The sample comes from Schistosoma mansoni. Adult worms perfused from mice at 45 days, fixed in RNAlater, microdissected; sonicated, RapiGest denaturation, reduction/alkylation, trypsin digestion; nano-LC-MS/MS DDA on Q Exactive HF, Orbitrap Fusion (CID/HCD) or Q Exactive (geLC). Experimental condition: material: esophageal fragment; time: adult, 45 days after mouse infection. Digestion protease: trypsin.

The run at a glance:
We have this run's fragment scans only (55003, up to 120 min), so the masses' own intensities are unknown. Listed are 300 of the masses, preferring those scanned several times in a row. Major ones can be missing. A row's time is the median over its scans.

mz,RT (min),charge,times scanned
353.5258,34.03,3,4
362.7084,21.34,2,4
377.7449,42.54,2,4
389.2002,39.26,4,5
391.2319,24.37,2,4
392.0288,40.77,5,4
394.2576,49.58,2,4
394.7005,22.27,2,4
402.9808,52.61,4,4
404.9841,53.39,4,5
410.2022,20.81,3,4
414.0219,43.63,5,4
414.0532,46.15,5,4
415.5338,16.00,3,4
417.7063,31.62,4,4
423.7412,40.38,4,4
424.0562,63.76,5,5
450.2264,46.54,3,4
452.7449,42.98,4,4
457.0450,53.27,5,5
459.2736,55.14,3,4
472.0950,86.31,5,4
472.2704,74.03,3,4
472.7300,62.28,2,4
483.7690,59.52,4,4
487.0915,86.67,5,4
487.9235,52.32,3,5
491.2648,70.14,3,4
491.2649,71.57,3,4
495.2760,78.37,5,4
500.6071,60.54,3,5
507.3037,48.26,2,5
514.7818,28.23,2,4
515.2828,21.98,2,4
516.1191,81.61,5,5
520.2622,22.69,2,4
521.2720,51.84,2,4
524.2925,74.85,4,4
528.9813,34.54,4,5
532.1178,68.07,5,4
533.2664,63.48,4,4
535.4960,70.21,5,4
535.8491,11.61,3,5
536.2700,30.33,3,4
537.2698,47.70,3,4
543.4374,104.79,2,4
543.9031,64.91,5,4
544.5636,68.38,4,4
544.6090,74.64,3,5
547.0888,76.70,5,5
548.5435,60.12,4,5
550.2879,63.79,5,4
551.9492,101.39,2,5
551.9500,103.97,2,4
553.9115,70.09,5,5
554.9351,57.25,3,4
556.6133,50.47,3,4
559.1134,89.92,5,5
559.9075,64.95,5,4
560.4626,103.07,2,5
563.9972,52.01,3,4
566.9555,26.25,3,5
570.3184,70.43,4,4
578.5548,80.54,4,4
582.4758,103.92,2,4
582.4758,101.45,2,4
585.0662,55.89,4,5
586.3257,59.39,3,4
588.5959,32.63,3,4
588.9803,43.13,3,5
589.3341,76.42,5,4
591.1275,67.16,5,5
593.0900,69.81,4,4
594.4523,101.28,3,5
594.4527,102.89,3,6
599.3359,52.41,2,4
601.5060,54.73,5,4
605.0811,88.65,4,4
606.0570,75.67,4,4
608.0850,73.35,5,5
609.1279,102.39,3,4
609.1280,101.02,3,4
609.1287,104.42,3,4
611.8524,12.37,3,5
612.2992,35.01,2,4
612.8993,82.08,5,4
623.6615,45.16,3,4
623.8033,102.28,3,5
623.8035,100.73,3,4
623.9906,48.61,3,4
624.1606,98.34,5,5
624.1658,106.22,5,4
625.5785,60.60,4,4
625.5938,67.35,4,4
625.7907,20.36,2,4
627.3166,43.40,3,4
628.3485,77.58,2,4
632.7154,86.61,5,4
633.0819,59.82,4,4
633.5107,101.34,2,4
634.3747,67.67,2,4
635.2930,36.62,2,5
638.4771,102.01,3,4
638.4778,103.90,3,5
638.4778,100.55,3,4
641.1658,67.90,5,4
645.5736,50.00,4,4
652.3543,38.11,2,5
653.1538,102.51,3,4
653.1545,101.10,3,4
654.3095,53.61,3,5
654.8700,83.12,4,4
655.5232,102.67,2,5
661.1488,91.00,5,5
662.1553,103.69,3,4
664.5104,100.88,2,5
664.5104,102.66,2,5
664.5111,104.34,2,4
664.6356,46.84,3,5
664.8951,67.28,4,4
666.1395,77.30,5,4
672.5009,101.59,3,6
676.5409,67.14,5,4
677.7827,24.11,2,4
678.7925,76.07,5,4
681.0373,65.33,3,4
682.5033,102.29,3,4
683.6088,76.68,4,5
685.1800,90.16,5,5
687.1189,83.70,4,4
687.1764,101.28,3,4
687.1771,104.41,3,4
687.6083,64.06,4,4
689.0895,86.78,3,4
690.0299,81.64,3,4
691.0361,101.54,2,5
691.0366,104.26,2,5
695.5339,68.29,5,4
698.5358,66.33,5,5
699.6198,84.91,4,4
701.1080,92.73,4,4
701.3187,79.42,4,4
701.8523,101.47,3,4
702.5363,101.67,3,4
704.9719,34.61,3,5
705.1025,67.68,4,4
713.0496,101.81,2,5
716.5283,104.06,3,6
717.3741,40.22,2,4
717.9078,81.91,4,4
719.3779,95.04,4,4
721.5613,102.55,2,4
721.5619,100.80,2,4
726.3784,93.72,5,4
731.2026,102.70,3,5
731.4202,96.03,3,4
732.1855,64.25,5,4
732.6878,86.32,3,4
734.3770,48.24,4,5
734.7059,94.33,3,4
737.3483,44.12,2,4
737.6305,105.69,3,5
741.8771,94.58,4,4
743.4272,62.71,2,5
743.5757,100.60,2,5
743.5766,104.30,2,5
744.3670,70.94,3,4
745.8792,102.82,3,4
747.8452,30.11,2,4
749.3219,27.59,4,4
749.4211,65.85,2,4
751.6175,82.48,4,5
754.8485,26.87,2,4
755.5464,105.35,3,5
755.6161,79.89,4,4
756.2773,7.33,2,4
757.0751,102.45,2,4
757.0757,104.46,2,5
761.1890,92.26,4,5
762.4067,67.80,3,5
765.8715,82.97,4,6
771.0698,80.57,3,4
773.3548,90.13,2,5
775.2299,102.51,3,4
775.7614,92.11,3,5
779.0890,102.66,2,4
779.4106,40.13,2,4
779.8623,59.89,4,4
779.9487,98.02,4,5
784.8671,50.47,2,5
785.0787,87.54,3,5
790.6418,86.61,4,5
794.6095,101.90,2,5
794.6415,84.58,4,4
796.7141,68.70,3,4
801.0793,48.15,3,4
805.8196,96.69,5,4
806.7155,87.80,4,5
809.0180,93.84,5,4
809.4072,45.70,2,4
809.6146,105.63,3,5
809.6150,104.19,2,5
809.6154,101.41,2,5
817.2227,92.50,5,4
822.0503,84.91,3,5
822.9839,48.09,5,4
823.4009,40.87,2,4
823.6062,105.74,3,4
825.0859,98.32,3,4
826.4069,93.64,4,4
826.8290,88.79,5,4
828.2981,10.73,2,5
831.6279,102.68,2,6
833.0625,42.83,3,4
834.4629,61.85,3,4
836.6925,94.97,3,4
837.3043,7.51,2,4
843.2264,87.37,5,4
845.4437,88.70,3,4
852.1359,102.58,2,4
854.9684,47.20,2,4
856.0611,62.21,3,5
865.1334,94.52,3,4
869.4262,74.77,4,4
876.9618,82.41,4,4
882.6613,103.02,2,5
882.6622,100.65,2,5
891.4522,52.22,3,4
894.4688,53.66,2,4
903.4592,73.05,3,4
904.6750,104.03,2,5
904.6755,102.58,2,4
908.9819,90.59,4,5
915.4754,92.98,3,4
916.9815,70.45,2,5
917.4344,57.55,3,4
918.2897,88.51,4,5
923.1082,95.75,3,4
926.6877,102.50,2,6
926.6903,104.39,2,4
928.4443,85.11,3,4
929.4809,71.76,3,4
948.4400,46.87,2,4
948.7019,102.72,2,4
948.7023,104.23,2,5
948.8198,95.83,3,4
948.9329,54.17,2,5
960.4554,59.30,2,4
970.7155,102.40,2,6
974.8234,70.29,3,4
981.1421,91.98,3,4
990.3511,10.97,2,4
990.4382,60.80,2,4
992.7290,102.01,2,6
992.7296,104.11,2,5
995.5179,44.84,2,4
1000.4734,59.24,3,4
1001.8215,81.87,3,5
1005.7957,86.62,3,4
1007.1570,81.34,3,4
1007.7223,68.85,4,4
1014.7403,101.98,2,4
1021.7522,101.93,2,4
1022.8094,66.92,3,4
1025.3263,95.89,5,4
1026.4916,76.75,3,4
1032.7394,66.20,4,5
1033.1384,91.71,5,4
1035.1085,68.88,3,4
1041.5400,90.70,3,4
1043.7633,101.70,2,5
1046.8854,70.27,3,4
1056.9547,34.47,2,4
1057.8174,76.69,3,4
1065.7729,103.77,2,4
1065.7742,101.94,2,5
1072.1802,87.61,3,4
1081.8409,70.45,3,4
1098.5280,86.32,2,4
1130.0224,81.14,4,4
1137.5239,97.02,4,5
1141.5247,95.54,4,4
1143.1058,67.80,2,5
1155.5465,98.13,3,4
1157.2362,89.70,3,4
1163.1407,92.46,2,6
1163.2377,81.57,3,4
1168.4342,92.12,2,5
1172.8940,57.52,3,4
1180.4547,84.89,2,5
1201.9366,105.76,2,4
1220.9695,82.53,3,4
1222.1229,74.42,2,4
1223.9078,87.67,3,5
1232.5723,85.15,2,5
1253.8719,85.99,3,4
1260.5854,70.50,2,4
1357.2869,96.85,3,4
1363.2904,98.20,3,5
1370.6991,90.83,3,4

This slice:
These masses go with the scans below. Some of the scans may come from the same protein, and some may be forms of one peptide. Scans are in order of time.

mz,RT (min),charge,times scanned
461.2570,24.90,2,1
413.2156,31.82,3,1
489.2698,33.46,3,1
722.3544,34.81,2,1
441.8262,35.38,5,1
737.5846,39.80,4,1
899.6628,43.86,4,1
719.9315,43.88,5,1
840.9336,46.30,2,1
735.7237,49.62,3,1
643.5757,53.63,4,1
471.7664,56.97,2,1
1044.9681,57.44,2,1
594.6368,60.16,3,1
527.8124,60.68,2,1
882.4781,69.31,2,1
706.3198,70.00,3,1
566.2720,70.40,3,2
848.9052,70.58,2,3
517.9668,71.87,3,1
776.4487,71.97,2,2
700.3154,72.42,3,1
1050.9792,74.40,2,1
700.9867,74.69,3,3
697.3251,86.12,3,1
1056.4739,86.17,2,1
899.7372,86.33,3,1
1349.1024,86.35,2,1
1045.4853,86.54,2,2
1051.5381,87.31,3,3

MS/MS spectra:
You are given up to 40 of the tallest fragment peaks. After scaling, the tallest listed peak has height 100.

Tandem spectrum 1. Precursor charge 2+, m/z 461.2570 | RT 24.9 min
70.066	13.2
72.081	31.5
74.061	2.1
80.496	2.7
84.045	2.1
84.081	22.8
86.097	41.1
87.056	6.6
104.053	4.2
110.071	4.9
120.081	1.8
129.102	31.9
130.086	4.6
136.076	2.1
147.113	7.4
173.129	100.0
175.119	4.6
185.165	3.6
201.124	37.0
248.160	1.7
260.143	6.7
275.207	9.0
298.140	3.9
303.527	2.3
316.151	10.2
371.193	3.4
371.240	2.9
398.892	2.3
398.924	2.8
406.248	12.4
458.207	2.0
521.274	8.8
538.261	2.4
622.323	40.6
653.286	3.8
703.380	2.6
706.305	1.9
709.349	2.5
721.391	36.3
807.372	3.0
Matched peaks:
* 147.113 = y1
* 275.207 = y2
* 406.248 = y3
* 521.274 = y4
* 622.323 = y5
* 721.391 = y6
* 201.124 = b2
* 129.102 = y1-H2O
* 130.086 = y1-NH3
* 703.380 = y6-H2O
* 173.129 = a2
* 260.143 = int MK
* 298.140 = int VTD-H2O
* 316.151 = int VTD
* 72.081 = immonium V
* 74.061 = immonium T
* 84.081 = immonium K-NH3
* 86.097 = immonium L/I
* 104.053 = immonium M
Call: SLVTDMKK - 99%

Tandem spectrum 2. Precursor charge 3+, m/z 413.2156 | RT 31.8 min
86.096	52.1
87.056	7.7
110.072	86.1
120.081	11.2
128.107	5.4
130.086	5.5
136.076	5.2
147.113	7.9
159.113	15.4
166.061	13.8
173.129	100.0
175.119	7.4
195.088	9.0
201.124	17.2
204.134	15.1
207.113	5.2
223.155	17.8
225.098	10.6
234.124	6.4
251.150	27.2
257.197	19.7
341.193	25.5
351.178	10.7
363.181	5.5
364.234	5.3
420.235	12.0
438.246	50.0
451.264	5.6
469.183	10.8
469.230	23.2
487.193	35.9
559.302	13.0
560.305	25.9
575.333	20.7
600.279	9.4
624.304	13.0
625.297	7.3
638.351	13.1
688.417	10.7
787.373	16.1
Matched peaks:
* 147.113 = y1
* 204.134 = y2
* 341.193 = y3
* 438.246 = y4
* 787.373 = y7
* 201.124 = b2
* 451.264 = b4
* 130.086 = y1-NH3
* 420.235 = y4-H2O
* 173.129 = a2
* 195.088 = int HG
* 223.155 = int IH-CO
* 225.098 = int HS
* 251.150 = int IH
* 364.234 = int LIH
* 487.193 = int HSFD
* 86.096 = immonium L/I
* 110.072 = immonium H
* 120.081 = immonium F
Call: SLIHSFDPHGK - 99%

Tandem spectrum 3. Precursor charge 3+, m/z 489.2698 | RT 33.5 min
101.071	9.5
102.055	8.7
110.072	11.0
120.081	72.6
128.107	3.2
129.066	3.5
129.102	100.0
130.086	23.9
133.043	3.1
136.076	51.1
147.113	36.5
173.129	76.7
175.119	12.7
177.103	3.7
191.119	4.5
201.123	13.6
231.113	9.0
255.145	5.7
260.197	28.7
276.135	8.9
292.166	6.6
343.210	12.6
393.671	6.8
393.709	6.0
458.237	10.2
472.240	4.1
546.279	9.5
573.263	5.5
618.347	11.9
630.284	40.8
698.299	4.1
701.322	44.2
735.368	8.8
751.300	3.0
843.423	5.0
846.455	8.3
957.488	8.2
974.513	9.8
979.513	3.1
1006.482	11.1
Matched peaks:
* 147.113 = y1
* 260.197 = y2
* 618.347 = y5
* 846.455 = y7
* 974.513 = y8
* 201.123 = b2
* 735.368 = b6
* 129.102 = y1-H2O
* 130.086 = y1-NH3
* 472.240 = y4-H2O
* 957.488 = y8-NH3
* 173.129 = a2
* 101.071 = immonium Q
* 136.076 = immonium Y
Call: SLYKQDLKDDLK - 99%

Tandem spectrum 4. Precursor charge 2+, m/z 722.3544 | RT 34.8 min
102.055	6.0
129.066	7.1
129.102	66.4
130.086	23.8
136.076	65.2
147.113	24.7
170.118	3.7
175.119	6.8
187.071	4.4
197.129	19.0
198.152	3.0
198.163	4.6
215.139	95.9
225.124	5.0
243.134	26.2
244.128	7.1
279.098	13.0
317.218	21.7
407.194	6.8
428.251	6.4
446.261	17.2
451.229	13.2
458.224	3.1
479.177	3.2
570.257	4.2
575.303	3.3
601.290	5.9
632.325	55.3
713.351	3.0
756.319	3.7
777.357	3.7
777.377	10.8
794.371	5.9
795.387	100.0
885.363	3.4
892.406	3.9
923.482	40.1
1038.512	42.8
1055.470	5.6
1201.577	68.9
Matched peaks:
* 147.113 = y1
* 317.218 = y3
* 446.261 = y4
* 575.303 = y5
* 632.325 = y6
* 795.387 = y7
* 923.482 = y8
* 1038.512 = y9
* 1201.577 = y10
* 601.290 = y10++
* 243.134 = b2
* 129.102 = y1-H2O
* 130.086 = y1-NH3
* 428.251 = y4-H2O
* 777.377 = y7-H2O
* 225.124 = b2-H2O
* 794.371 = b6-H2O
* 102.055 = a1
* 215.139 = a2
* 713.351 = parent-H2O++
* 187.071 = int GE
* 244.128 = int DK
* 279.098 = int YD
* 407.194 = int YDK
* 479.177 = int YGEE
* 570.257 = int YDKY
* 136.076 = immonium Y
Call: EIYDKYGEEGLK - 99%

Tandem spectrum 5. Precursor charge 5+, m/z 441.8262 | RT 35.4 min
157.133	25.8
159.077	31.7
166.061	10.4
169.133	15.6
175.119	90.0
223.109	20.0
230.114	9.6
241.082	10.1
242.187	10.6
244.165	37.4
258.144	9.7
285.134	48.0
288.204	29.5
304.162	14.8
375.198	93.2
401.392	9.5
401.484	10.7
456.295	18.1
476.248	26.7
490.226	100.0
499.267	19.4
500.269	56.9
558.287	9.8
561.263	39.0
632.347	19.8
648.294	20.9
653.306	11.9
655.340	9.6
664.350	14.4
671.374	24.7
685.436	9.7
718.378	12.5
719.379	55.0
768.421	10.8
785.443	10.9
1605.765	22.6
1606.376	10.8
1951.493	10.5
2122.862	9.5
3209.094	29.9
Matched peaks:
* 175.119 = y1
* 304.162 = y2
* 375.198 = y3
* 490.226 = y4
* 561.263 = y5
* 648.294 = y6
* 768.421 = b6
* 230.114 = int ASA
Call: HYRPTIKPTTGFSASADAER - 90%

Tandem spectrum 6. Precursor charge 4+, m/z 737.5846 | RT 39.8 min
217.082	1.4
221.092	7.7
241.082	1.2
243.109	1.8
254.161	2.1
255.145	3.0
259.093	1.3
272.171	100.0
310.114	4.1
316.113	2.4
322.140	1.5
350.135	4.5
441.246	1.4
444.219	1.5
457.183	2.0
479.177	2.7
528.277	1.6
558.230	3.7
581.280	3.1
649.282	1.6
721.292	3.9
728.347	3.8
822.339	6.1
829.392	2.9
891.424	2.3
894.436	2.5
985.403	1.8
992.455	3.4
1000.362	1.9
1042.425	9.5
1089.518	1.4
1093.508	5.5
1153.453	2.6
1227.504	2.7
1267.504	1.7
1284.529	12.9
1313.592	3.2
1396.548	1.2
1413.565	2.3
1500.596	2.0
Matched peaks:
* 272.171 = y2
* 444.219 = y4
* 581.280 = y5
* 728.347 = y6
* 829.392 = y7
* 992.455 = y8
* 1093.508 = y9
* 1313.592 = y11
* 221.092 = b2
* 350.135 = b3
* 479.177 = b4
* 649.282 = b6
* 891.424 = b9
* 1089.518 = b11
* 254.161 = y2-H2O
* 255.145 = y2-NH3
* 322.140 = a3
* 217.082 = int SE
* 241.082 = int EE-H2O
* 243.109 = int GGQ
* 259.093 = int EE
* 310.114 = int HGD
* 316.113 = int GEE
* 457.183 = int FHGD
Call: YGEEGLKGGPTSSEGGQGYTYTFHGDPR - 99%

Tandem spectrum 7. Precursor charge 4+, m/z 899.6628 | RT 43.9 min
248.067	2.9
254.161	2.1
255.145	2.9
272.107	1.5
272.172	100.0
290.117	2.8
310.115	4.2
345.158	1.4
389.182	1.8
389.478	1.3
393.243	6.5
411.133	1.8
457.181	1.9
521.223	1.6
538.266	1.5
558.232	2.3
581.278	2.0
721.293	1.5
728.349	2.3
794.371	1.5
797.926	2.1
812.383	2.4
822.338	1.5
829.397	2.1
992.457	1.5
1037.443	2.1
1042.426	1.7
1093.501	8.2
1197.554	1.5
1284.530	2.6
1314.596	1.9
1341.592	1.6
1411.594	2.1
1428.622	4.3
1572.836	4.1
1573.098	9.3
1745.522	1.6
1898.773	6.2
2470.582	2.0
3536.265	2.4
Against scan 6, this peptide measures about 648.31 Da heavier. The peaks in common include scan 6's y2, y5, y6, y7, y8 and y9.
Matched peaks:
* 272.172 = y2
* 581.278 = y5
* 728.349 = y6
* 829.397 = y7
* 992.457 = y8
* 1093.501 = y9
* 521.223 = b4
* 812.383 = b6
* 254.161 = y2-H2O
* 255.145 = y2-NH3
* 1197.554 = y23-H2O++
* 794.371 = b6-H2O
* 310.115 = int HGD
* 457.181 = int FHGD
Call: EIYDKYGEEGLKGGPTSSEGGQGYTYTFHGDPR - 90%

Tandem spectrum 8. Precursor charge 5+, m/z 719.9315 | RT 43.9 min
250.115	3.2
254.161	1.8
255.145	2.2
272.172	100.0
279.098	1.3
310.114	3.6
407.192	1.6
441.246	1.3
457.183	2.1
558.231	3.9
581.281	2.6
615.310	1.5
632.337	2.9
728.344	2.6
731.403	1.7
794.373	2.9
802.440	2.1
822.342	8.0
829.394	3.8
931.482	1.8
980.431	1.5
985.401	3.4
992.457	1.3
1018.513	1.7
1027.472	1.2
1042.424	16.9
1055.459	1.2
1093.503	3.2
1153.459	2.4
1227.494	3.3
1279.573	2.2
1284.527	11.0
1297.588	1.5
The same neutral mass as scan 7, at another charge and at about the same time. Recurring here: scan 7's y2, y5, y6, y7, y8 and y9.
Matched peaks:
* 272.172 = y2
* 581.281 = y5
* 728.344 = y6
* 829.394 = y7
* 992.457 = y8
* 1093.503 = y9
* 980.431 = y18++
* 1297.588 = b11
* 254.161 = y2-H2O
* 255.145 = y2-NH3
* 794.373 = b6-H2O
* 1279.573 = b11-H2O
* 279.098 = int YD
* 310.114 = int HGD
* 407.192 = int YDK
* 457.183 = int FHGD
Call: EIYDKYGEEGLKGGPTSSEGGQGYTYTFHGDPR - 90%

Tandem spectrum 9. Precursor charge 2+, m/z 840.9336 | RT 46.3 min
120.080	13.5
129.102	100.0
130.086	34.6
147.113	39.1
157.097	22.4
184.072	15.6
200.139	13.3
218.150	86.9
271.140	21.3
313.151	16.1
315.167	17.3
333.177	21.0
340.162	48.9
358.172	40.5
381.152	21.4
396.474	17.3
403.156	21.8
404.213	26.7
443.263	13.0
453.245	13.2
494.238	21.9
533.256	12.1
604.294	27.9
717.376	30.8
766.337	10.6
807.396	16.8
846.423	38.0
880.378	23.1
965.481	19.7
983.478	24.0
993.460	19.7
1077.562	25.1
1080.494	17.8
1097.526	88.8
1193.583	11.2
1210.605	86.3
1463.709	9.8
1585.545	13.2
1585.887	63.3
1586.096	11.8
Matched peaks:
* 147.113 = y1
* 218.150 = y2
* 333.177 = y3
* 404.213 = y4
* 533.256 = y5
* 604.294 = y6
* 717.376 = y7
* 846.423 = y8
* 983.478 = y9
* 1097.526 = y10
* 1210.605 = y11
* 157.097 = b2
* 271.140 = b3
* 358.172 = b4
* 1077.562 = b10
* 1463.709 = b14
* 130.086 = y1-NH3
* 200.139 = y2-H2O
* 315.167 = y3-H2O
* 1080.494 = y10-NH3
* 1193.583 = y11-NH3
* 340.162 = b4-H2O
* 453.245 = b5-H2O
* 129.102 = a2
* 381.152 = int NHE
* 494.238 = int INHE
Call: GVNSIINHELAEADAK - 99%

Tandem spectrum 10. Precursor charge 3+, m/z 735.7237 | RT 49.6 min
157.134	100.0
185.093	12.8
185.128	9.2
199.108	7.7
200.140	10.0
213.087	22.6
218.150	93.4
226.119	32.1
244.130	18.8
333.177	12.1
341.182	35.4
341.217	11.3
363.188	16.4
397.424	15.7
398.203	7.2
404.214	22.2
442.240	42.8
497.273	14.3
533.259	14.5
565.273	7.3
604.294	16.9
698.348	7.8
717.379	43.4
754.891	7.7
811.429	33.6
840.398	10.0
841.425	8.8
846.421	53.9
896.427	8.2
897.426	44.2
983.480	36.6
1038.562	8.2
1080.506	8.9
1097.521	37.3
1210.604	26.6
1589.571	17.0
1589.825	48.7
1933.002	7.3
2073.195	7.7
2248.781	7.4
Compared with scan 9, this peptide measures about 524.30 Da heavier. The peaks in common include that scan's y4, y5, y6, y7, y8, y9, y10 and y11.
Matched peaks:
* 218.150 = y2
* 333.177 = y3
* 404.214 = y4
* 533.259 = y5
* 604.294 = y6
* 717.379 = y7
* 846.421 = y8
* 983.480 = y9
* 1097.521 = y10
* 1210.604 = y11
* 185.128 = b2
* 200.140 = y2-H2O
* 1080.506 = y10-NH3
* 157.134 = a2
* 185.093 = int PD-CO
* 213.087 = int PD
* 244.130 = int DK
* 341.182 = int PDK
* 341.217 = int IIN
* 398.203 = int PDKG
* 497.273 = int PDKGV
Call: AIPDKGVNSIINHELAEADAK - 99%

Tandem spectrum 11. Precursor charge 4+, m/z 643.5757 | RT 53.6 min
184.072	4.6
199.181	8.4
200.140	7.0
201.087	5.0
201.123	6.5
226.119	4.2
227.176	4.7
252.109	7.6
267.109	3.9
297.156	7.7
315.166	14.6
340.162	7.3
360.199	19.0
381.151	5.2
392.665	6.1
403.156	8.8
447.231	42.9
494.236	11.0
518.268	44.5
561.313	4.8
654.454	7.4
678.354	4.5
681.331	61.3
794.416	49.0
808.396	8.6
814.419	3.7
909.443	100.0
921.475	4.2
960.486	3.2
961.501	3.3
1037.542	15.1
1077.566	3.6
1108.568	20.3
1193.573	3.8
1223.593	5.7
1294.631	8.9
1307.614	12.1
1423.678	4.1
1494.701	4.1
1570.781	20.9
Compared with scan 9, this peptide measures about 890.42 Da heavier. Recurring here: that scan's b10. Moved by the same mass: that scan's y1 to 1037.542 (y10 here), y2 to 1108.568 (y11 here), y3 to 1223.593 (y12 here), y4 to 1294.631 (y13 here), y5 to 1423.678 (y14 here).
Matched peaks:
* 360.199 = y4
* 447.231 = y5
* 518.268 = y6
* 681.331 = y7
* 794.416 = y8
* 909.443 = y9
* 1037.542 = y10
* 1108.568 = y11
* 1223.593 = y12
* 1294.631 = y13
* 1423.678 = y14
* 1077.566 = b10
* 340.162 = b4-H2O
* 199.181 = int II-CO
* 200.140 = int AK
* 201.087 = int AE
* 201.123 = int SI
* 227.176 = int II
* 252.109 = int NH
* 267.109 = int HE
* 297.156 = int NSI-H2O
* 315.166 = int NSI
* 381.151 = int NHE
* 494.236 = int INHE
Call: GVNSIINHELAEADAKDLYASGAGR - 99%

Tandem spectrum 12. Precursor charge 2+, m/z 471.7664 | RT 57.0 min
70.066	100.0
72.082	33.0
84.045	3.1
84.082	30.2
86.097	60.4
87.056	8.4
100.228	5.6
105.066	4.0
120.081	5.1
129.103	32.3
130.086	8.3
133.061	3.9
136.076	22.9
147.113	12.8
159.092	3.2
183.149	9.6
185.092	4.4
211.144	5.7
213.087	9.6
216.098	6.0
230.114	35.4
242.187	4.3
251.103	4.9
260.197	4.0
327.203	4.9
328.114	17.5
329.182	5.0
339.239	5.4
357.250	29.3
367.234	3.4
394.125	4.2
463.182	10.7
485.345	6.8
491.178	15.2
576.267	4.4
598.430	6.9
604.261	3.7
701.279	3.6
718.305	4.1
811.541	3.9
Matched peaks:
* 133.061 = y1
* 230.114 = y2
* 216.098 = b2
* 329.182 = b3
* 213.087 = y2-NH3
* 183.149 = int LP-CO
* 211.144 = int LP
* 70.066 = immonium P
* 84.045 = immonium Q-NH3
* 86.097 = immonium L/I
* 87.056 = immonium N
Call: SQLASILPN - 95%

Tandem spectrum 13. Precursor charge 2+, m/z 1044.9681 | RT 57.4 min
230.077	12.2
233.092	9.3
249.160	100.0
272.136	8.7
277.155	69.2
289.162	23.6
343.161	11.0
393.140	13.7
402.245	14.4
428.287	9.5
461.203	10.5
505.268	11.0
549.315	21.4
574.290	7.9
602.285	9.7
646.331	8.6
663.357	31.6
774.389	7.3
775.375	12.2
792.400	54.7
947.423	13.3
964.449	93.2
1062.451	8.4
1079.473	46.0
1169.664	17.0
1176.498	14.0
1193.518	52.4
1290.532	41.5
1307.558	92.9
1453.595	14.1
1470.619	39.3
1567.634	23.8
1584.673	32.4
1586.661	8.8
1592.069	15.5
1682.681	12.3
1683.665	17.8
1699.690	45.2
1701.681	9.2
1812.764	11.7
Matched peaks:
* 289.162 = y2
* 402.245 = y3
* 549.315 = y4
* 663.357 = y5
* 792.400 = y6
* 964.449 = y8
* 1079.473 = y9
* 1193.518 = y10
* 1307.558 = y11
* 1470.619 = y12
* 1584.673 = y13
* 1699.690 = y14
* 1812.764 = y15
* 277.155 = b2
* 505.268 = b4
* 272.136 = y2-NH3
* 646.331 = y5-NH3
* 774.389 = y6-H2O
* 775.375 = y6-NH3
* 947.423 = y8-NH3
* 1062.451 = y9-NH3
* 1176.498 = y10-NH3
* 1290.532 = y11-NH3
* 1453.595 = y12-NH3
* 1567.634 = y13-NH3
* 1682.681 = y14-NH3
* 602.285 = b5-NH3
* 249.160 = a2
* 230.077 = int DN
* 343.161 = int IDN
* 393.140 = int DNY
Call: YLIDNYNNDGDENFLRN - 99%

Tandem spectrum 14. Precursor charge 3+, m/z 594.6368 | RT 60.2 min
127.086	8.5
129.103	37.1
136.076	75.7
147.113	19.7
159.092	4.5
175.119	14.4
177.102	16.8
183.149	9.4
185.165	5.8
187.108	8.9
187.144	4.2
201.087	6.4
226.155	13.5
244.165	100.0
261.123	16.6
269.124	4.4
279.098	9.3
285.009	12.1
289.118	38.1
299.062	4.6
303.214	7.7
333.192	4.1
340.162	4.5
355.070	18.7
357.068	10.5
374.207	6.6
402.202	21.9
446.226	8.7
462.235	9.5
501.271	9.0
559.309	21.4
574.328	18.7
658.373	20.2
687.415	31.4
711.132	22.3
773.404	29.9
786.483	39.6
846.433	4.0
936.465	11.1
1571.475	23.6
Matched peaks:
* 147.113 = y1
* 244.165 = y2
* 446.226 = y4
* 559.309 = y5
* 658.373 = y6
* 773.404 = y7
* 936.465 = y8
* 333.192 = b2
* 462.235 = b3
* 846.433 = b7
* 129.103 = y1-H2O
* 226.155 = y2-H2O
* 177.102 = a1
* 201.087 = int AE
* 279.098 = int YD
* 136.076 = immonium Y
Call: [Carbamidomethyl]-FKEIAEAYDVLSDPK - 70%

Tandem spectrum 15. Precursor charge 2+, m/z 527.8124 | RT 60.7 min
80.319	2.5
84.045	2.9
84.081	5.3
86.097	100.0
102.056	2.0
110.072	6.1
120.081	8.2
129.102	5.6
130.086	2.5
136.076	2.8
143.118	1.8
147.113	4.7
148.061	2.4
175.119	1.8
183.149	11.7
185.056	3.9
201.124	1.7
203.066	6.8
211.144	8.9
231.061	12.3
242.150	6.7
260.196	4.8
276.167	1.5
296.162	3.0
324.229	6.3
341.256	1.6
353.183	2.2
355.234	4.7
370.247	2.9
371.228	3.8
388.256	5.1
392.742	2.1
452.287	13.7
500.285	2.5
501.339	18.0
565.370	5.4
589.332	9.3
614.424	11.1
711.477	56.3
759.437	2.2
Matched peaks:
* 147.113 = y1
* 260.196 = y2
* 388.256 = y3
* 501.339 = y4
* 614.424 = y5
* 711.477 = y6
* 231.061 = b2
* 129.102 = y1-H2O
* 130.086 = y1-NH3
* 370.247 = y3-H2O
* 371.228 = y3-NH3
* 203.066 = a2
* 183.149 = int IP-CO
* 211.144 = int IP
* 242.150 = int LQ
* 324.229 = int IPI
* 355.234 = int ILQ
* 452.287 = int PILQ
* 565.370 = int PILQL
* 84.045 = immonium Q-NH3
* 84.081 = immonium K-NH3
* 86.097 = immonium L/I
Call: DDIPILQLK - 99%

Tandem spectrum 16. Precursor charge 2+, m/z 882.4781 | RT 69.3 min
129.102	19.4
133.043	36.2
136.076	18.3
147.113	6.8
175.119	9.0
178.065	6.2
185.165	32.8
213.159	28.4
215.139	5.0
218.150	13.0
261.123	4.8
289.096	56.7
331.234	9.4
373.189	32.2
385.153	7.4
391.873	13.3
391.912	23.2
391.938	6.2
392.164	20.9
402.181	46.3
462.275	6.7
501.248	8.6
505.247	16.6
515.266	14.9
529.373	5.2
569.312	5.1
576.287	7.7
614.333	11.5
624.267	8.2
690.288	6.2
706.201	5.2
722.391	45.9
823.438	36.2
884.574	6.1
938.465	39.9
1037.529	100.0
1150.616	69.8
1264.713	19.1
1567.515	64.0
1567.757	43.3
Matched peaks:
* 147.113 = y1
* 218.150 = y2
* 331.234 = y3
* 462.275 = y4
* 722.391 = y6
* 823.438 = y7
* 938.465 = y8
* 1037.529 = y9
* 1150.616 = y10
* 213.159 = b2
* 373.189 = b3
* 501.248 = b4
* 614.333 = b5
* 129.102 = y1-H2O
* 185.165 = a2
* 261.123 = int PY
* 289.096 = int C[Carbamidomethyl]Q
* 392.164 = int PYM
* 402.181 = int LC[Carbamidomethyl]Q
* 505.247 = int PYML
* 515.266 = int LC[Carbamidomethyl]QL
* 576.287 = int PYMLA
* 133.043 = immonium C(cam)
* 136.076 = immonium Y
Call: VLC[Carbamidomethyl]QLIVDTPYMLAK - 99%

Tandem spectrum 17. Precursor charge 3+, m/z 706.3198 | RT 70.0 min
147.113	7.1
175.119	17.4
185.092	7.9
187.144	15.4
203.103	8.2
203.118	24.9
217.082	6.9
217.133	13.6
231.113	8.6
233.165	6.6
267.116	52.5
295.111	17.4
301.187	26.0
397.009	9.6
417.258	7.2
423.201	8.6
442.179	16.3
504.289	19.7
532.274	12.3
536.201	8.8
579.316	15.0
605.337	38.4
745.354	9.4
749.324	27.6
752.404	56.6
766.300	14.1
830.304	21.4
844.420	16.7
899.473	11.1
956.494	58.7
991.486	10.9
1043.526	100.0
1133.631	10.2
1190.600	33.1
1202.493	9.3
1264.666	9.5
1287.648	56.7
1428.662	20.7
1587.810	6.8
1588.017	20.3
Matched peaks:
* 175.119 = y1
* 417.258 = y4
* 504.289 = y5
* 605.337 = y6
* 752.404 = y7
* 899.473 = y8
* 956.494 = y9
* 1043.526 = y10
* 1190.600 = y11
* 1287.648 = y12
* 295.111 = b2
* 442.179 = b3
* 830.304 = b7
* 231.113 = b2-CH4SO
* 766.300 = b7-CH4SO
* 267.116 = a2
Call: M[Oxidation]FFGTDDPFSGFFTSGGKR - 99%
Likely also present: SETEFHDINEIIHLGDIIGC[Carbamidomethyl]SGSPGK, charge 4, m/z 707.09; its peaks: y1 147.113, b2 217.082, y3 301.187, y6 532.274, y8 749.324, b10 1202.493, b12 1428.662

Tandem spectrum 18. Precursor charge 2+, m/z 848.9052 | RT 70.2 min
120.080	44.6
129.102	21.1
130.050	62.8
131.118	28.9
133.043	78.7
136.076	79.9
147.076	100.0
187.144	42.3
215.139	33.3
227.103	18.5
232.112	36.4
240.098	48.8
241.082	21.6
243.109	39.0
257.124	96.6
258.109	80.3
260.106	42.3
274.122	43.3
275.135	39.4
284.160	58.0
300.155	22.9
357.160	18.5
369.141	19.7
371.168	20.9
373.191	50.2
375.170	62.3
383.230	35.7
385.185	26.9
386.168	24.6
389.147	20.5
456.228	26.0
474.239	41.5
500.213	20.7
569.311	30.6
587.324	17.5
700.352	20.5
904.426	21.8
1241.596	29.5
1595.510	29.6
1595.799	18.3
Matched peaks:
* 147.076 = y1
* 275.135 = y2
* 215.139 = b2
* 375.170 = b3
* 474.239 = b4
* 587.324 = b5
* 904.426 = b8
* 130.050 = y1-NH3
* 257.124 = y2-H2O
* 258.109 = y2-NH3
* 385.185 = y3-H2O
* 386.168 = y3-NH3
* 500.213 = y4-NH3
* 357.160 = b3-H2O
* 456.228 = b4-H2O
* 569.311 = b5-H2O
* 700.352 = b6-H2O
* 187.144 = a2
* 232.112 = int C[Carbamidomethyl]V-CO
* 243.109 = int NQ
* 260.106 = int C[Carbamidomethyl]V
* 274.122 = int LC[Carbamidomethyl]
* 300.155 = int GEI
* 371.168 = int NQQ
* 373.191 = int LC[Carbamidomethyl]V
* 133.043 = immonium C(cam)
* 136.076 = immonium Y
Call: TLC[Carbamidomethyl]VLMGEIYNQQQ - 99%

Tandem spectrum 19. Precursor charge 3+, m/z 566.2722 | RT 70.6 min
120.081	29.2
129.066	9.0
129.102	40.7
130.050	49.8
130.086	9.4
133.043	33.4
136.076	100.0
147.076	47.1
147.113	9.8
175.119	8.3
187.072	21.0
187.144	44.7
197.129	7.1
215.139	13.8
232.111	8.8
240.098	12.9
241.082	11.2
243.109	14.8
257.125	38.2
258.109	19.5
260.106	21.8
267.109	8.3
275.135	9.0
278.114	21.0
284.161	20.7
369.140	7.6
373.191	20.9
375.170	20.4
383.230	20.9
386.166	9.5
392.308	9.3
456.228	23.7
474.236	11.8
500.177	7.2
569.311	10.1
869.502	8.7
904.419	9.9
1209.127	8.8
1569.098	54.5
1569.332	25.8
The same neutral mass as scan 18, at another charge and at about the same time. Shared peaks include that scan's b2, b3, b4, b8, y1 and y2.
Matched peaks:
* 147.076 = y1
* 275.135 = y2
* 215.139 = b2
* 375.170 = b3
* 474.236 = b4
* 904.419 = b8
* 129.066 = y1-H2O
* 130.050 = y1-NH3
* 257.125 = y2-H2O
* 258.109 = y2-NH3
* 386.166 = y3-NH3
* 197.129 = b2-H2O
* 456.228 = b4-H2O
* 569.311 = b5-H2O
* 187.144 = a2
* 187.072 = int GE
* 232.111 = int C[Carbamidomethyl]V-CO
* 243.109 = int NQ
* 260.106 = int C[Carbamidomethyl]V
* 278.114 = int YN
* 373.191 = int LC[Carbamidomethyl]V
* 133.043 = immonium C(cam)
* 136.076 = immonium Y
Call: TLC[Carbamidomethyl]VLMGEIYNQQQ - 90%

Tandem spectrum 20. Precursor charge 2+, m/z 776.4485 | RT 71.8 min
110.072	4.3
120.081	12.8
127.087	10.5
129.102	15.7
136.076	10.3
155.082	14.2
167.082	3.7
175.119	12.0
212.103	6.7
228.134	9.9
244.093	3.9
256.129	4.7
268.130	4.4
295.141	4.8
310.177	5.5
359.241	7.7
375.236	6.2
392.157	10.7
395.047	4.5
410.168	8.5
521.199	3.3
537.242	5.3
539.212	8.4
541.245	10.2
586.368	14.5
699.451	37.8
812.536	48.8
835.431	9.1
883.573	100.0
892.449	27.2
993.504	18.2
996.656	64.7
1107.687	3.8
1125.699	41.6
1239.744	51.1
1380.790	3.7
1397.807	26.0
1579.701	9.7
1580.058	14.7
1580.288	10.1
Matched peaks:
* 175.119 = y1
* 359.241 = y3
* 586.368 = y5
* 699.451 = y6
* 812.536 = y7
* 883.573 = y8
* 996.656 = y9
* 1125.699 = y10
* 1239.744 = y11
* 1397.807 = y13
* 155.082 = b2
* 212.103 = b3
* 1107.687 = y10-H2O
* 1380.790 = y13-NH3
* 295.141 = b4-H2O
* 410.168 = b5-NH3
* 539.212 = b6-NH3
* 835.431 = b9-H2O
* 127.087 = a2
* 228.134 = int IN
* 244.093 = int NE
* 256.129 = int PGT
Call: GPGTNELAIINILAR - 99%

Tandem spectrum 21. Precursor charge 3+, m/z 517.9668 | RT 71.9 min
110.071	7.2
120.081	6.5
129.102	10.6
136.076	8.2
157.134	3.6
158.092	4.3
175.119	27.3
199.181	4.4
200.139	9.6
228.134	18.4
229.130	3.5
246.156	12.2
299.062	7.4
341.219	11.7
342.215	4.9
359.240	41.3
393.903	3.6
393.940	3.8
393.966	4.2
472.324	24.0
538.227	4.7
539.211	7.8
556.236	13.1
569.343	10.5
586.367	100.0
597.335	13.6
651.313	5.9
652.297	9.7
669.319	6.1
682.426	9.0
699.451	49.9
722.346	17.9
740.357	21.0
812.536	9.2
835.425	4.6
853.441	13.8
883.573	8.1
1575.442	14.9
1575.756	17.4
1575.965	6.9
Same neutral mass as scan 20, at another charge and at about the same time. Recurring here: scan 20's y1, y3, y5, y6, y7 and y8.
Matched peaks:
* 175.119 = y1
* 246.156 = y2
* 359.240 = y3
* 472.324 = y4
* 586.367 = y5
* 699.451 = y6
* 812.536 = y7
* 883.573 = y8
* 556.236 = b6
* 669.319 = b7
* 740.357 = b8
* 853.441 = b9
* 158.092 = y1-NH3
* 229.130 = y2-NH3
* 342.215 = y3-NH3
* 569.343 = y5-NH3
* 682.426 = y6-NH3
* 538.227 = b6-H2O
* 539.211 = b6-NH3
* 651.313 = b7-H2O
* 652.297 = b7-NH3
* 722.346 = b8-H2O
* 835.425 = b9-H2O
* 200.139 = int IN-CO
* 228.134 = int IN
* 341.219 = int IIN
Call: GPGTNELAIINILAR - 99%

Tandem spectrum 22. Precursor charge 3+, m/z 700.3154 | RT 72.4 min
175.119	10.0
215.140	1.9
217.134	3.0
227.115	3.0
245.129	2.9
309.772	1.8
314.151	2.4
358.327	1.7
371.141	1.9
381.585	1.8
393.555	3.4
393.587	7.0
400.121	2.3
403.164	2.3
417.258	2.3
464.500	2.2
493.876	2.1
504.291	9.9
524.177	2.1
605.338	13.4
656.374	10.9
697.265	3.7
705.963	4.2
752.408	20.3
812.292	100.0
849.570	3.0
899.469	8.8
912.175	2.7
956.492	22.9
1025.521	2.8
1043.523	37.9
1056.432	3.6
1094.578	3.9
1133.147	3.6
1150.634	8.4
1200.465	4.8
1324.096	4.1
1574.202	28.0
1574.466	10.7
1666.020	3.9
Matched peaks:
* 175.119 = y1
* 417.258 = y4
* 504.291 = y5
* 605.338 = y6
* 752.408 = y7
* 899.469 = y8
* 956.492 = y9
* 1043.523 = y10
* 697.265 = b6
* 812.292 = b7
* 1200.465 = b11
* 1025.521 = y10-H2O
* 217.134 = int PF-CO
* 245.129 = int PF
* 403.164 = int FGTD[Dehydrated]
Call: M[Oxidation]FFGTD[Dehydrated]DPFSGFFTSGGKR - 30% / M[Oxidation]FFGT[Dehydrated]DDPFSGFFTSGGKR - 25% / M[Oxidation]FFGTDD[Dehydrated]PFSGFFTSGGKR - 25%
The doubt is over which residue is modified.

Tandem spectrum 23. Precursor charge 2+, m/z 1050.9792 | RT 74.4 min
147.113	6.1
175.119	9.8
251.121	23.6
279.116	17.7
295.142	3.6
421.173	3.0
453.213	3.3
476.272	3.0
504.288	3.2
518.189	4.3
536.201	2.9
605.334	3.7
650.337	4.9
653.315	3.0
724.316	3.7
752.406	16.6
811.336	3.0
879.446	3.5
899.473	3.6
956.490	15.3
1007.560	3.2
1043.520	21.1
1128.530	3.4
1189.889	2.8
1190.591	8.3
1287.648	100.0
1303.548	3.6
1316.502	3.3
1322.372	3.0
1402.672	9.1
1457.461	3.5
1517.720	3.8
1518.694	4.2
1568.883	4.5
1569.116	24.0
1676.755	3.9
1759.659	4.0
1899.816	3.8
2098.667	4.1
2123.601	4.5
Against scan 17, this peptide measures about 15.99 Da lighter. Recurring here: scan 17's y5, y6, y7, y8, y9, y10, y11 and y12. Shifted by that mass: that scan's b2 to 279.116.
Matched peaks:
* 175.119 = y1
* 504.288 = y5
* 605.334 = y6
* 752.406 = y7
* 899.473 = y8
* 956.490 = y9
* 1043.520 = y10
* 1190.591 = y11
* 1287.648 = y12
* 1402.672 = y13
* 279.116 = b2
* 251.121 = a2
* 295.142 = int FF
* 421.173 = int FGTD
* 453.213 = int FFGT
Call: MFFGTDDPFSGFFTSGGKR - 99%

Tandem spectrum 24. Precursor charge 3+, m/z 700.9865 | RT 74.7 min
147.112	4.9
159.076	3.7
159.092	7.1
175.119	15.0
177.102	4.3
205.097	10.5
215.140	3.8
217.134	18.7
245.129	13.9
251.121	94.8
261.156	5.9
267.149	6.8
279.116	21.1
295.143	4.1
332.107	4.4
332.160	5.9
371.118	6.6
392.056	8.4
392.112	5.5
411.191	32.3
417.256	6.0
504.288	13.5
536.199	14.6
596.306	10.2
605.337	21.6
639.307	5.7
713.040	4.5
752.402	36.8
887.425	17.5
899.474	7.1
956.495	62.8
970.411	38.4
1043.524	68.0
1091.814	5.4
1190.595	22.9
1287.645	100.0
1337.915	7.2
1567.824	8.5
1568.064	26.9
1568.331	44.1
The same neutral mass as scan 23, at another charge and at about the same time. Recurring here: that scan's y5, y6, y7, y8, y9, y10, y11 and y12.
Matched peaks:
* 175.119 = y1
* 417.256 = y4
* 504.288 = y5
* 605.337 = y6
* 752.402 = y7
* 899.474 = y8
* 956.495 = y9
* 1043.524 = y10
* 1190.595 = y11
* 1287.645 = y12
* 279.116 = b2
* 251.121 = a2
* 159.076 = int GT
* 177.102 = int FG-CO
* 205.097 = int FG
* 217.134 = int PF-CO
* 245.129 = int PF
* 267.149 = int FF-CO
* 295.143 = int FF
* 332.107 = int TDD
* 332.160 = int PFS
Call: MFFGTDDPFSGFFTSGGKR - 99%

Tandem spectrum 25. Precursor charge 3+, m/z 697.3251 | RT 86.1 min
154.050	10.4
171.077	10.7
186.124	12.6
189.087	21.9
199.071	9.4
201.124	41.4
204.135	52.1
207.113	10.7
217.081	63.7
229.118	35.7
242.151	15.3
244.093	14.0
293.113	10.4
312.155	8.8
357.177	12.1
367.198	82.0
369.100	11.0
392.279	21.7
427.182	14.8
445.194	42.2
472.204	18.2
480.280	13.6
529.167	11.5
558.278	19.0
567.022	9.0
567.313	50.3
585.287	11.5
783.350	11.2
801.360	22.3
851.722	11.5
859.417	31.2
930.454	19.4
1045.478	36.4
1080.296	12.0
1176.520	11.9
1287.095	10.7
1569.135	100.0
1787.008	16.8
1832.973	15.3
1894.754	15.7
Matched peaks:
* 204.135 = y2
* 367.198 = y3
* 480.280 = y4
* 567.313 = y5
* 859.417 = y7
* 930.454 = y8
* 1176.520 = y10
* 217.081 = b2
* 445.194 = b4
* 558.278 = b5
* 801.360 = b7
* 1045.478 = b9
* 186.124 = y2-H2O
* 199.071 = b2-H2O
* 312.155 = b3-H2O
* 427.182 = b4-H2O
* 783.350 = b7-H2O
* 189.087 = a2
* 201.124 = int SI
* 229.118 = int ID
* 242.151 = int LQ
* 244.093 = int QD
* 293.113 = int YE
* 357.177 = int DLQ
* 472.204 = int DLQD
Call: SEIDLQDIMDAYESIYGK - 99%

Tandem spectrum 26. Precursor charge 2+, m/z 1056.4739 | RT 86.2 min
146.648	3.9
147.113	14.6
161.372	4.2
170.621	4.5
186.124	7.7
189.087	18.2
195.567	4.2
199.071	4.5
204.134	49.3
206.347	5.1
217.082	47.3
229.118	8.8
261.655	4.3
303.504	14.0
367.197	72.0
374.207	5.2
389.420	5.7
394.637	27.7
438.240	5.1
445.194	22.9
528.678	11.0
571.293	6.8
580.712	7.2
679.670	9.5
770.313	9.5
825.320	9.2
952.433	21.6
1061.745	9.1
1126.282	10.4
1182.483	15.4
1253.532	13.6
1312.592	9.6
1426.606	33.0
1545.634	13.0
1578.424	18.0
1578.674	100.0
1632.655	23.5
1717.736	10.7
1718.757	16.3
Against scan 25, this peptide measures about 21.98 Da heavier. Shared peaks include scan 25's b2, b4, y2 and y3.
Matched peaks:
* 147.113 = y1
* 204.134 = y2
* 367.197 = y3
* 1426.606 = y12
* 217.082 = b2
* 445.194 = b4
* 1182.483 = b10
* 1253.532 = b11
* 1545.634 = b13
* 1632.655 = b14
* 186.124 = y2-H2O
* 199.071 = b2-H2O
* 189.087 = a2
* 229.118 = int ID
Call: SEIDLQDIMDAYESIYGK with a sodium ion in place of a proton (+21.982 Da); the site is not settled - 90%

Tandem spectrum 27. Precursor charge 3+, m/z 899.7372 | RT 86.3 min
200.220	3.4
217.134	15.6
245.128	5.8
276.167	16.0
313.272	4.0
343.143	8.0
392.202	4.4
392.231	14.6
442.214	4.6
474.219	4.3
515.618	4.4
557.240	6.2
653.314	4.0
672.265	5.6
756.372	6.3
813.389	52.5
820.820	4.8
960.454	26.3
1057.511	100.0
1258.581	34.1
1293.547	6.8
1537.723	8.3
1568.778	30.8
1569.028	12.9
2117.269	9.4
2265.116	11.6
Matched peaks:
* 276.167 = y2
* 756.372 = y6
* 813.389 = y7
* 960.454 = y8
* 1057.511 = y9
* 1258.581 = y12
* 474.219 = b5
* 217.134 = int PF-CO
* 245.128 = int PF
* 343.143 = int PMN
* 442.214 = int PMNV
* 557.240 = int PMNVD
* 672.265 = int PMNVDD
Call: STVGEPMNVDDFFGGSPFGGFFETR - 90%

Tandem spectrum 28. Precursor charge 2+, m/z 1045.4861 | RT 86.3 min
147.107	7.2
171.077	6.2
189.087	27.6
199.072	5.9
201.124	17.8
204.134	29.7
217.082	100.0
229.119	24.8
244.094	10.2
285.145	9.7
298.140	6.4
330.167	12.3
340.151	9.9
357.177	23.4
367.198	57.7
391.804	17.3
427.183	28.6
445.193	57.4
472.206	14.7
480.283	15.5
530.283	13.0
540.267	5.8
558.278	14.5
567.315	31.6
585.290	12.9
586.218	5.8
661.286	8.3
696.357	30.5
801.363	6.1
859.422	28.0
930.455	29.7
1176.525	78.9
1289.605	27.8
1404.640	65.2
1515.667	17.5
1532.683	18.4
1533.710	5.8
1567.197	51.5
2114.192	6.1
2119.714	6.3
The same neutral mass as scan 25, at another charge and at about the same time. The peaks in common include scan 25's b7, y2, y3, y4, y5, y7, y8 and y10.
Matched peaks:
* 204.134 = y2
* 367.198 = y3
* 480.283 = y4
* 567.315 = y5
* 696.357 = y6
* 859.422 = y7
* 930.455 = y8
* 1176.525 = y10
* 1289.605 = y11
* 1404.640 = y12
* 1532.683 = y13
* 217.082 = b2
* 330.167 = b3
* 445.193 = b4
* 558.278 = b5
* 801.363 = b7
* 1515.667 = y13-NH3
* 199.072 = b2-H2O
* 427.183 = b4-H2O
* 540.267 = b5-H2O
* 189.087 = a2
* 530.283 = a5
* 201.124 = int SI
* 229.119 = int ID
* 244.094 = int QD
* 357.177 = int DLQ
* 472.206 = int DLQD
Call: SEIDLQDIMDAYESIYGK - 99%

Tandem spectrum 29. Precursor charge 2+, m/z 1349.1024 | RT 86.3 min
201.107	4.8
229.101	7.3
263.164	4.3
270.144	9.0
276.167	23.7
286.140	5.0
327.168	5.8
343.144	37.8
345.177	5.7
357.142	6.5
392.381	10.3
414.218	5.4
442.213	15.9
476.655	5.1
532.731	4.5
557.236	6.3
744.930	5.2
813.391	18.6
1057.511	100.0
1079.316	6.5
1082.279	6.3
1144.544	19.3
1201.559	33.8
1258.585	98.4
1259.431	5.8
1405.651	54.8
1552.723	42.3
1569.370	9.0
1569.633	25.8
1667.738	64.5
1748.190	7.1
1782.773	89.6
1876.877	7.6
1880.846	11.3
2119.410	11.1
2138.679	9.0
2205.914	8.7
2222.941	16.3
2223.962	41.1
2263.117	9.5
The same neutral mass as scan 27, in a different charge state and at about the same time. Recurring here: that scan's y2, y7, y9 and y12.
Matched peaks:
* 276.167 = y2
* 813.391 = y7
* 1057.511 = y9
* 1144.544 = y10
* 1201.559 = y11
* 1258.585 = y12
* 1405.651 = y13
* 1552.723 = y14
* 1667.738 = y15
* 1782.773 = y16
* 2223.962 = y20
* 345.177 = b4
* 270.144 = b3-H2O
* 327.168 = b4-H2O
* 201.107 = int PM-CO
* 229.101 = int PM
* 286.140 = int VGE
* 343.144 = int PMN
* 442.213 = int PMNV
* 557.236 = int PMNVD
Call: STVGEPMNVDDFFGGSPFGGFFETR - 99%

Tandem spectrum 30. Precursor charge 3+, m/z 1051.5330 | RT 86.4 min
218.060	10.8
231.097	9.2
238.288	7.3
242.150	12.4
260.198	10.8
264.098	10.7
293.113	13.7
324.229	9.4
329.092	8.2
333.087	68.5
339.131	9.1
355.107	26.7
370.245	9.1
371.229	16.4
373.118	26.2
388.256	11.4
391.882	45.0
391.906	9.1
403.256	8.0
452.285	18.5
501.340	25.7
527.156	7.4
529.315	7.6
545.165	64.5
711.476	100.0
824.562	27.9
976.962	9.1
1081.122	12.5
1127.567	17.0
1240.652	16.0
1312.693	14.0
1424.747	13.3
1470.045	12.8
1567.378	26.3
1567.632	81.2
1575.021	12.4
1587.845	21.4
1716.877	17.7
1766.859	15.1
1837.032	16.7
Compared with scan 15, this peptide measures about 2097.97 Da heavier. Shared peaks include scan 15's y2, y3, y4 and y6.
Matched peaks:
* 260.198 = y2
* 388.256 = y3
* 501.340 = y4
* 711.476 = y6
* 824.562 = y7
* 231.097 = b2
* 370.245 = y3-H2O
* 371.229 = y3-NH3
* 373.118 = b3-H2O
* 545.165 = b5-H2O
* 324.229 = int IPI
* 333.087 = int C[Carbamidomethyl]GD
* 452.285 = int PILQ
Call: ETC[Carbamidomethyl]GDYEYALLSLVQAERDDIPILQLK - 60%

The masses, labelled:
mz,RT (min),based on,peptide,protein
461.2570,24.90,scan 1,SLVTDMKK,Smp_074150
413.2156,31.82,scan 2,SLIHSFDPHGK,Smp_074150
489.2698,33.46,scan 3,SLYKQDLKDDLK,Smp_074150
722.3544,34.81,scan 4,EIYDKYGEEGLK,DnaJ homolog subfamily B member 13 (G4VQD2)
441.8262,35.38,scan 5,HYRPTIKPTTGFSASADAER,Smp_074150
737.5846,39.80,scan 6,YGEEGLKGGPTSSEGGQGYTYTFHGDPR,DnaJ homolog subfamily B member 13 (G4VQD2)
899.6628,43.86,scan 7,EIYDKYGEEGLKGGPTSSEGGQGYTYTFHGDPR,DnaJ homolog subfamily B member 13 (G4VQD2)
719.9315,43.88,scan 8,EIYDKYGEEGLKGGPTSSEGGQGYTYTFHGDPR,DnaJ homolog subfamily B member 13 (G4VQD2)
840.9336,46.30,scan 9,GVNSIINHELAEADAK,Smp_074150
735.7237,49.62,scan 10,AIPDKGVNSIINHELAEADAK,Smp_074150
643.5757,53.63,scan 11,GVNSIINHELAEADAKDLYASGAGR,Smp_074150
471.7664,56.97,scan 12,SQLASILPN,DnaJ homolog subfamily B member 13 (G4VQD2)
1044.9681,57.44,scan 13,YLIDNYNNDGDENFLRN,NPF
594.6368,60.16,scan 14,[Carbamidomethyl]-FKEIAEAYDVLSDPK (uncertain),"DnaJ homolog subfamily B member 13 (G4VQD2), if the peptide is right"
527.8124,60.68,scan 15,DDIPILQLK,Smp_074150
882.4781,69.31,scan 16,VLC[Carbamidomethyl]QLIVDTPYMLAK,Smp_074150
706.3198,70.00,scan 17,M[Oxidation]FFGTDDPFSGFFTSGGKR,DnaJ homolog subfamily B member 13 (G4VQD2)
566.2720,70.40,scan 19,TLC[Carbamidomethyl]VLMGEIYNQQQ,Smp_074150
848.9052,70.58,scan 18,TLC[Carbamidomethyl]VLMGEIYNQQQ,Smp_074150
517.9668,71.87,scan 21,GPGTNELAIINILAR,Smp_074150
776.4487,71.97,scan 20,GPGTNELAIINILAR,Smp_074150
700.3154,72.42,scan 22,M[Oxidation]FFGTD[Dehydrated]DPFSGFFTSGGKR (site uncertain),DnaJ homolog subfamily B member 13 (G4VQD2)
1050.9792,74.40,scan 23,MFFGTDDPFSGFFTSGGKR,DnaJ homolog subfamily B member 13 (G4VQD2)
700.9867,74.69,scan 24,MFFGTDDPFSGFFTSGGKR,DnaJ homolog subfamily B member 13 (G4VQD2)
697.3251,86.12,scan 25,SEIDLQDIMDAYESIYGK,Smp_074150
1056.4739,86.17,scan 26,SEIDLQDIMDAYESIYGK with a sodium ion in place of a proton (+21.982 Da); the site is not settled,Smp_074150
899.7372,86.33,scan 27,STVGEPMNVDDFFGGSPFGGFFETR,DnaJ homolog subfamily B member 13 (G4VQD2)
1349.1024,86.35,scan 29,STVGEPMNVDDFFGGSPFGGFFETR,DnaJ homolog subfamily B member 13 (G4VQD2)
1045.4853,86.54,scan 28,SEIDLQDIMDAYESIYGK,Smp_074150
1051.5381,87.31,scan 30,ETC[Carbamidomethyl]GDYEYALLSLVQAERDDIPILQLK (uncertain),"Smp_074150, if the peptide is right"

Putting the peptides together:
- Scans 1, 2, 3, 5, 9, 10, 11, 15, 16, 18, 19, 20, 21, 25, 26 and 28: 12 peptides of Annexin B22 (Smp_074150, C4QH88). These scans cover residues 12-42, 49-63, 78-89, 99-113, 163-170, 189-227, 318-335 and 352-365 of its 365 residues. Scan 30 may belong here too.
- Scans 4, 6, 7, 8, 12, 17, 22, 23, 24, 27 and 29: 6 peptides of DnaJ homolog subfamily B member 13 (G4VQD2). These scans cover residues 62-94, 99-142 and 327-335 of its 335 residues. Scan 14 may belong here too.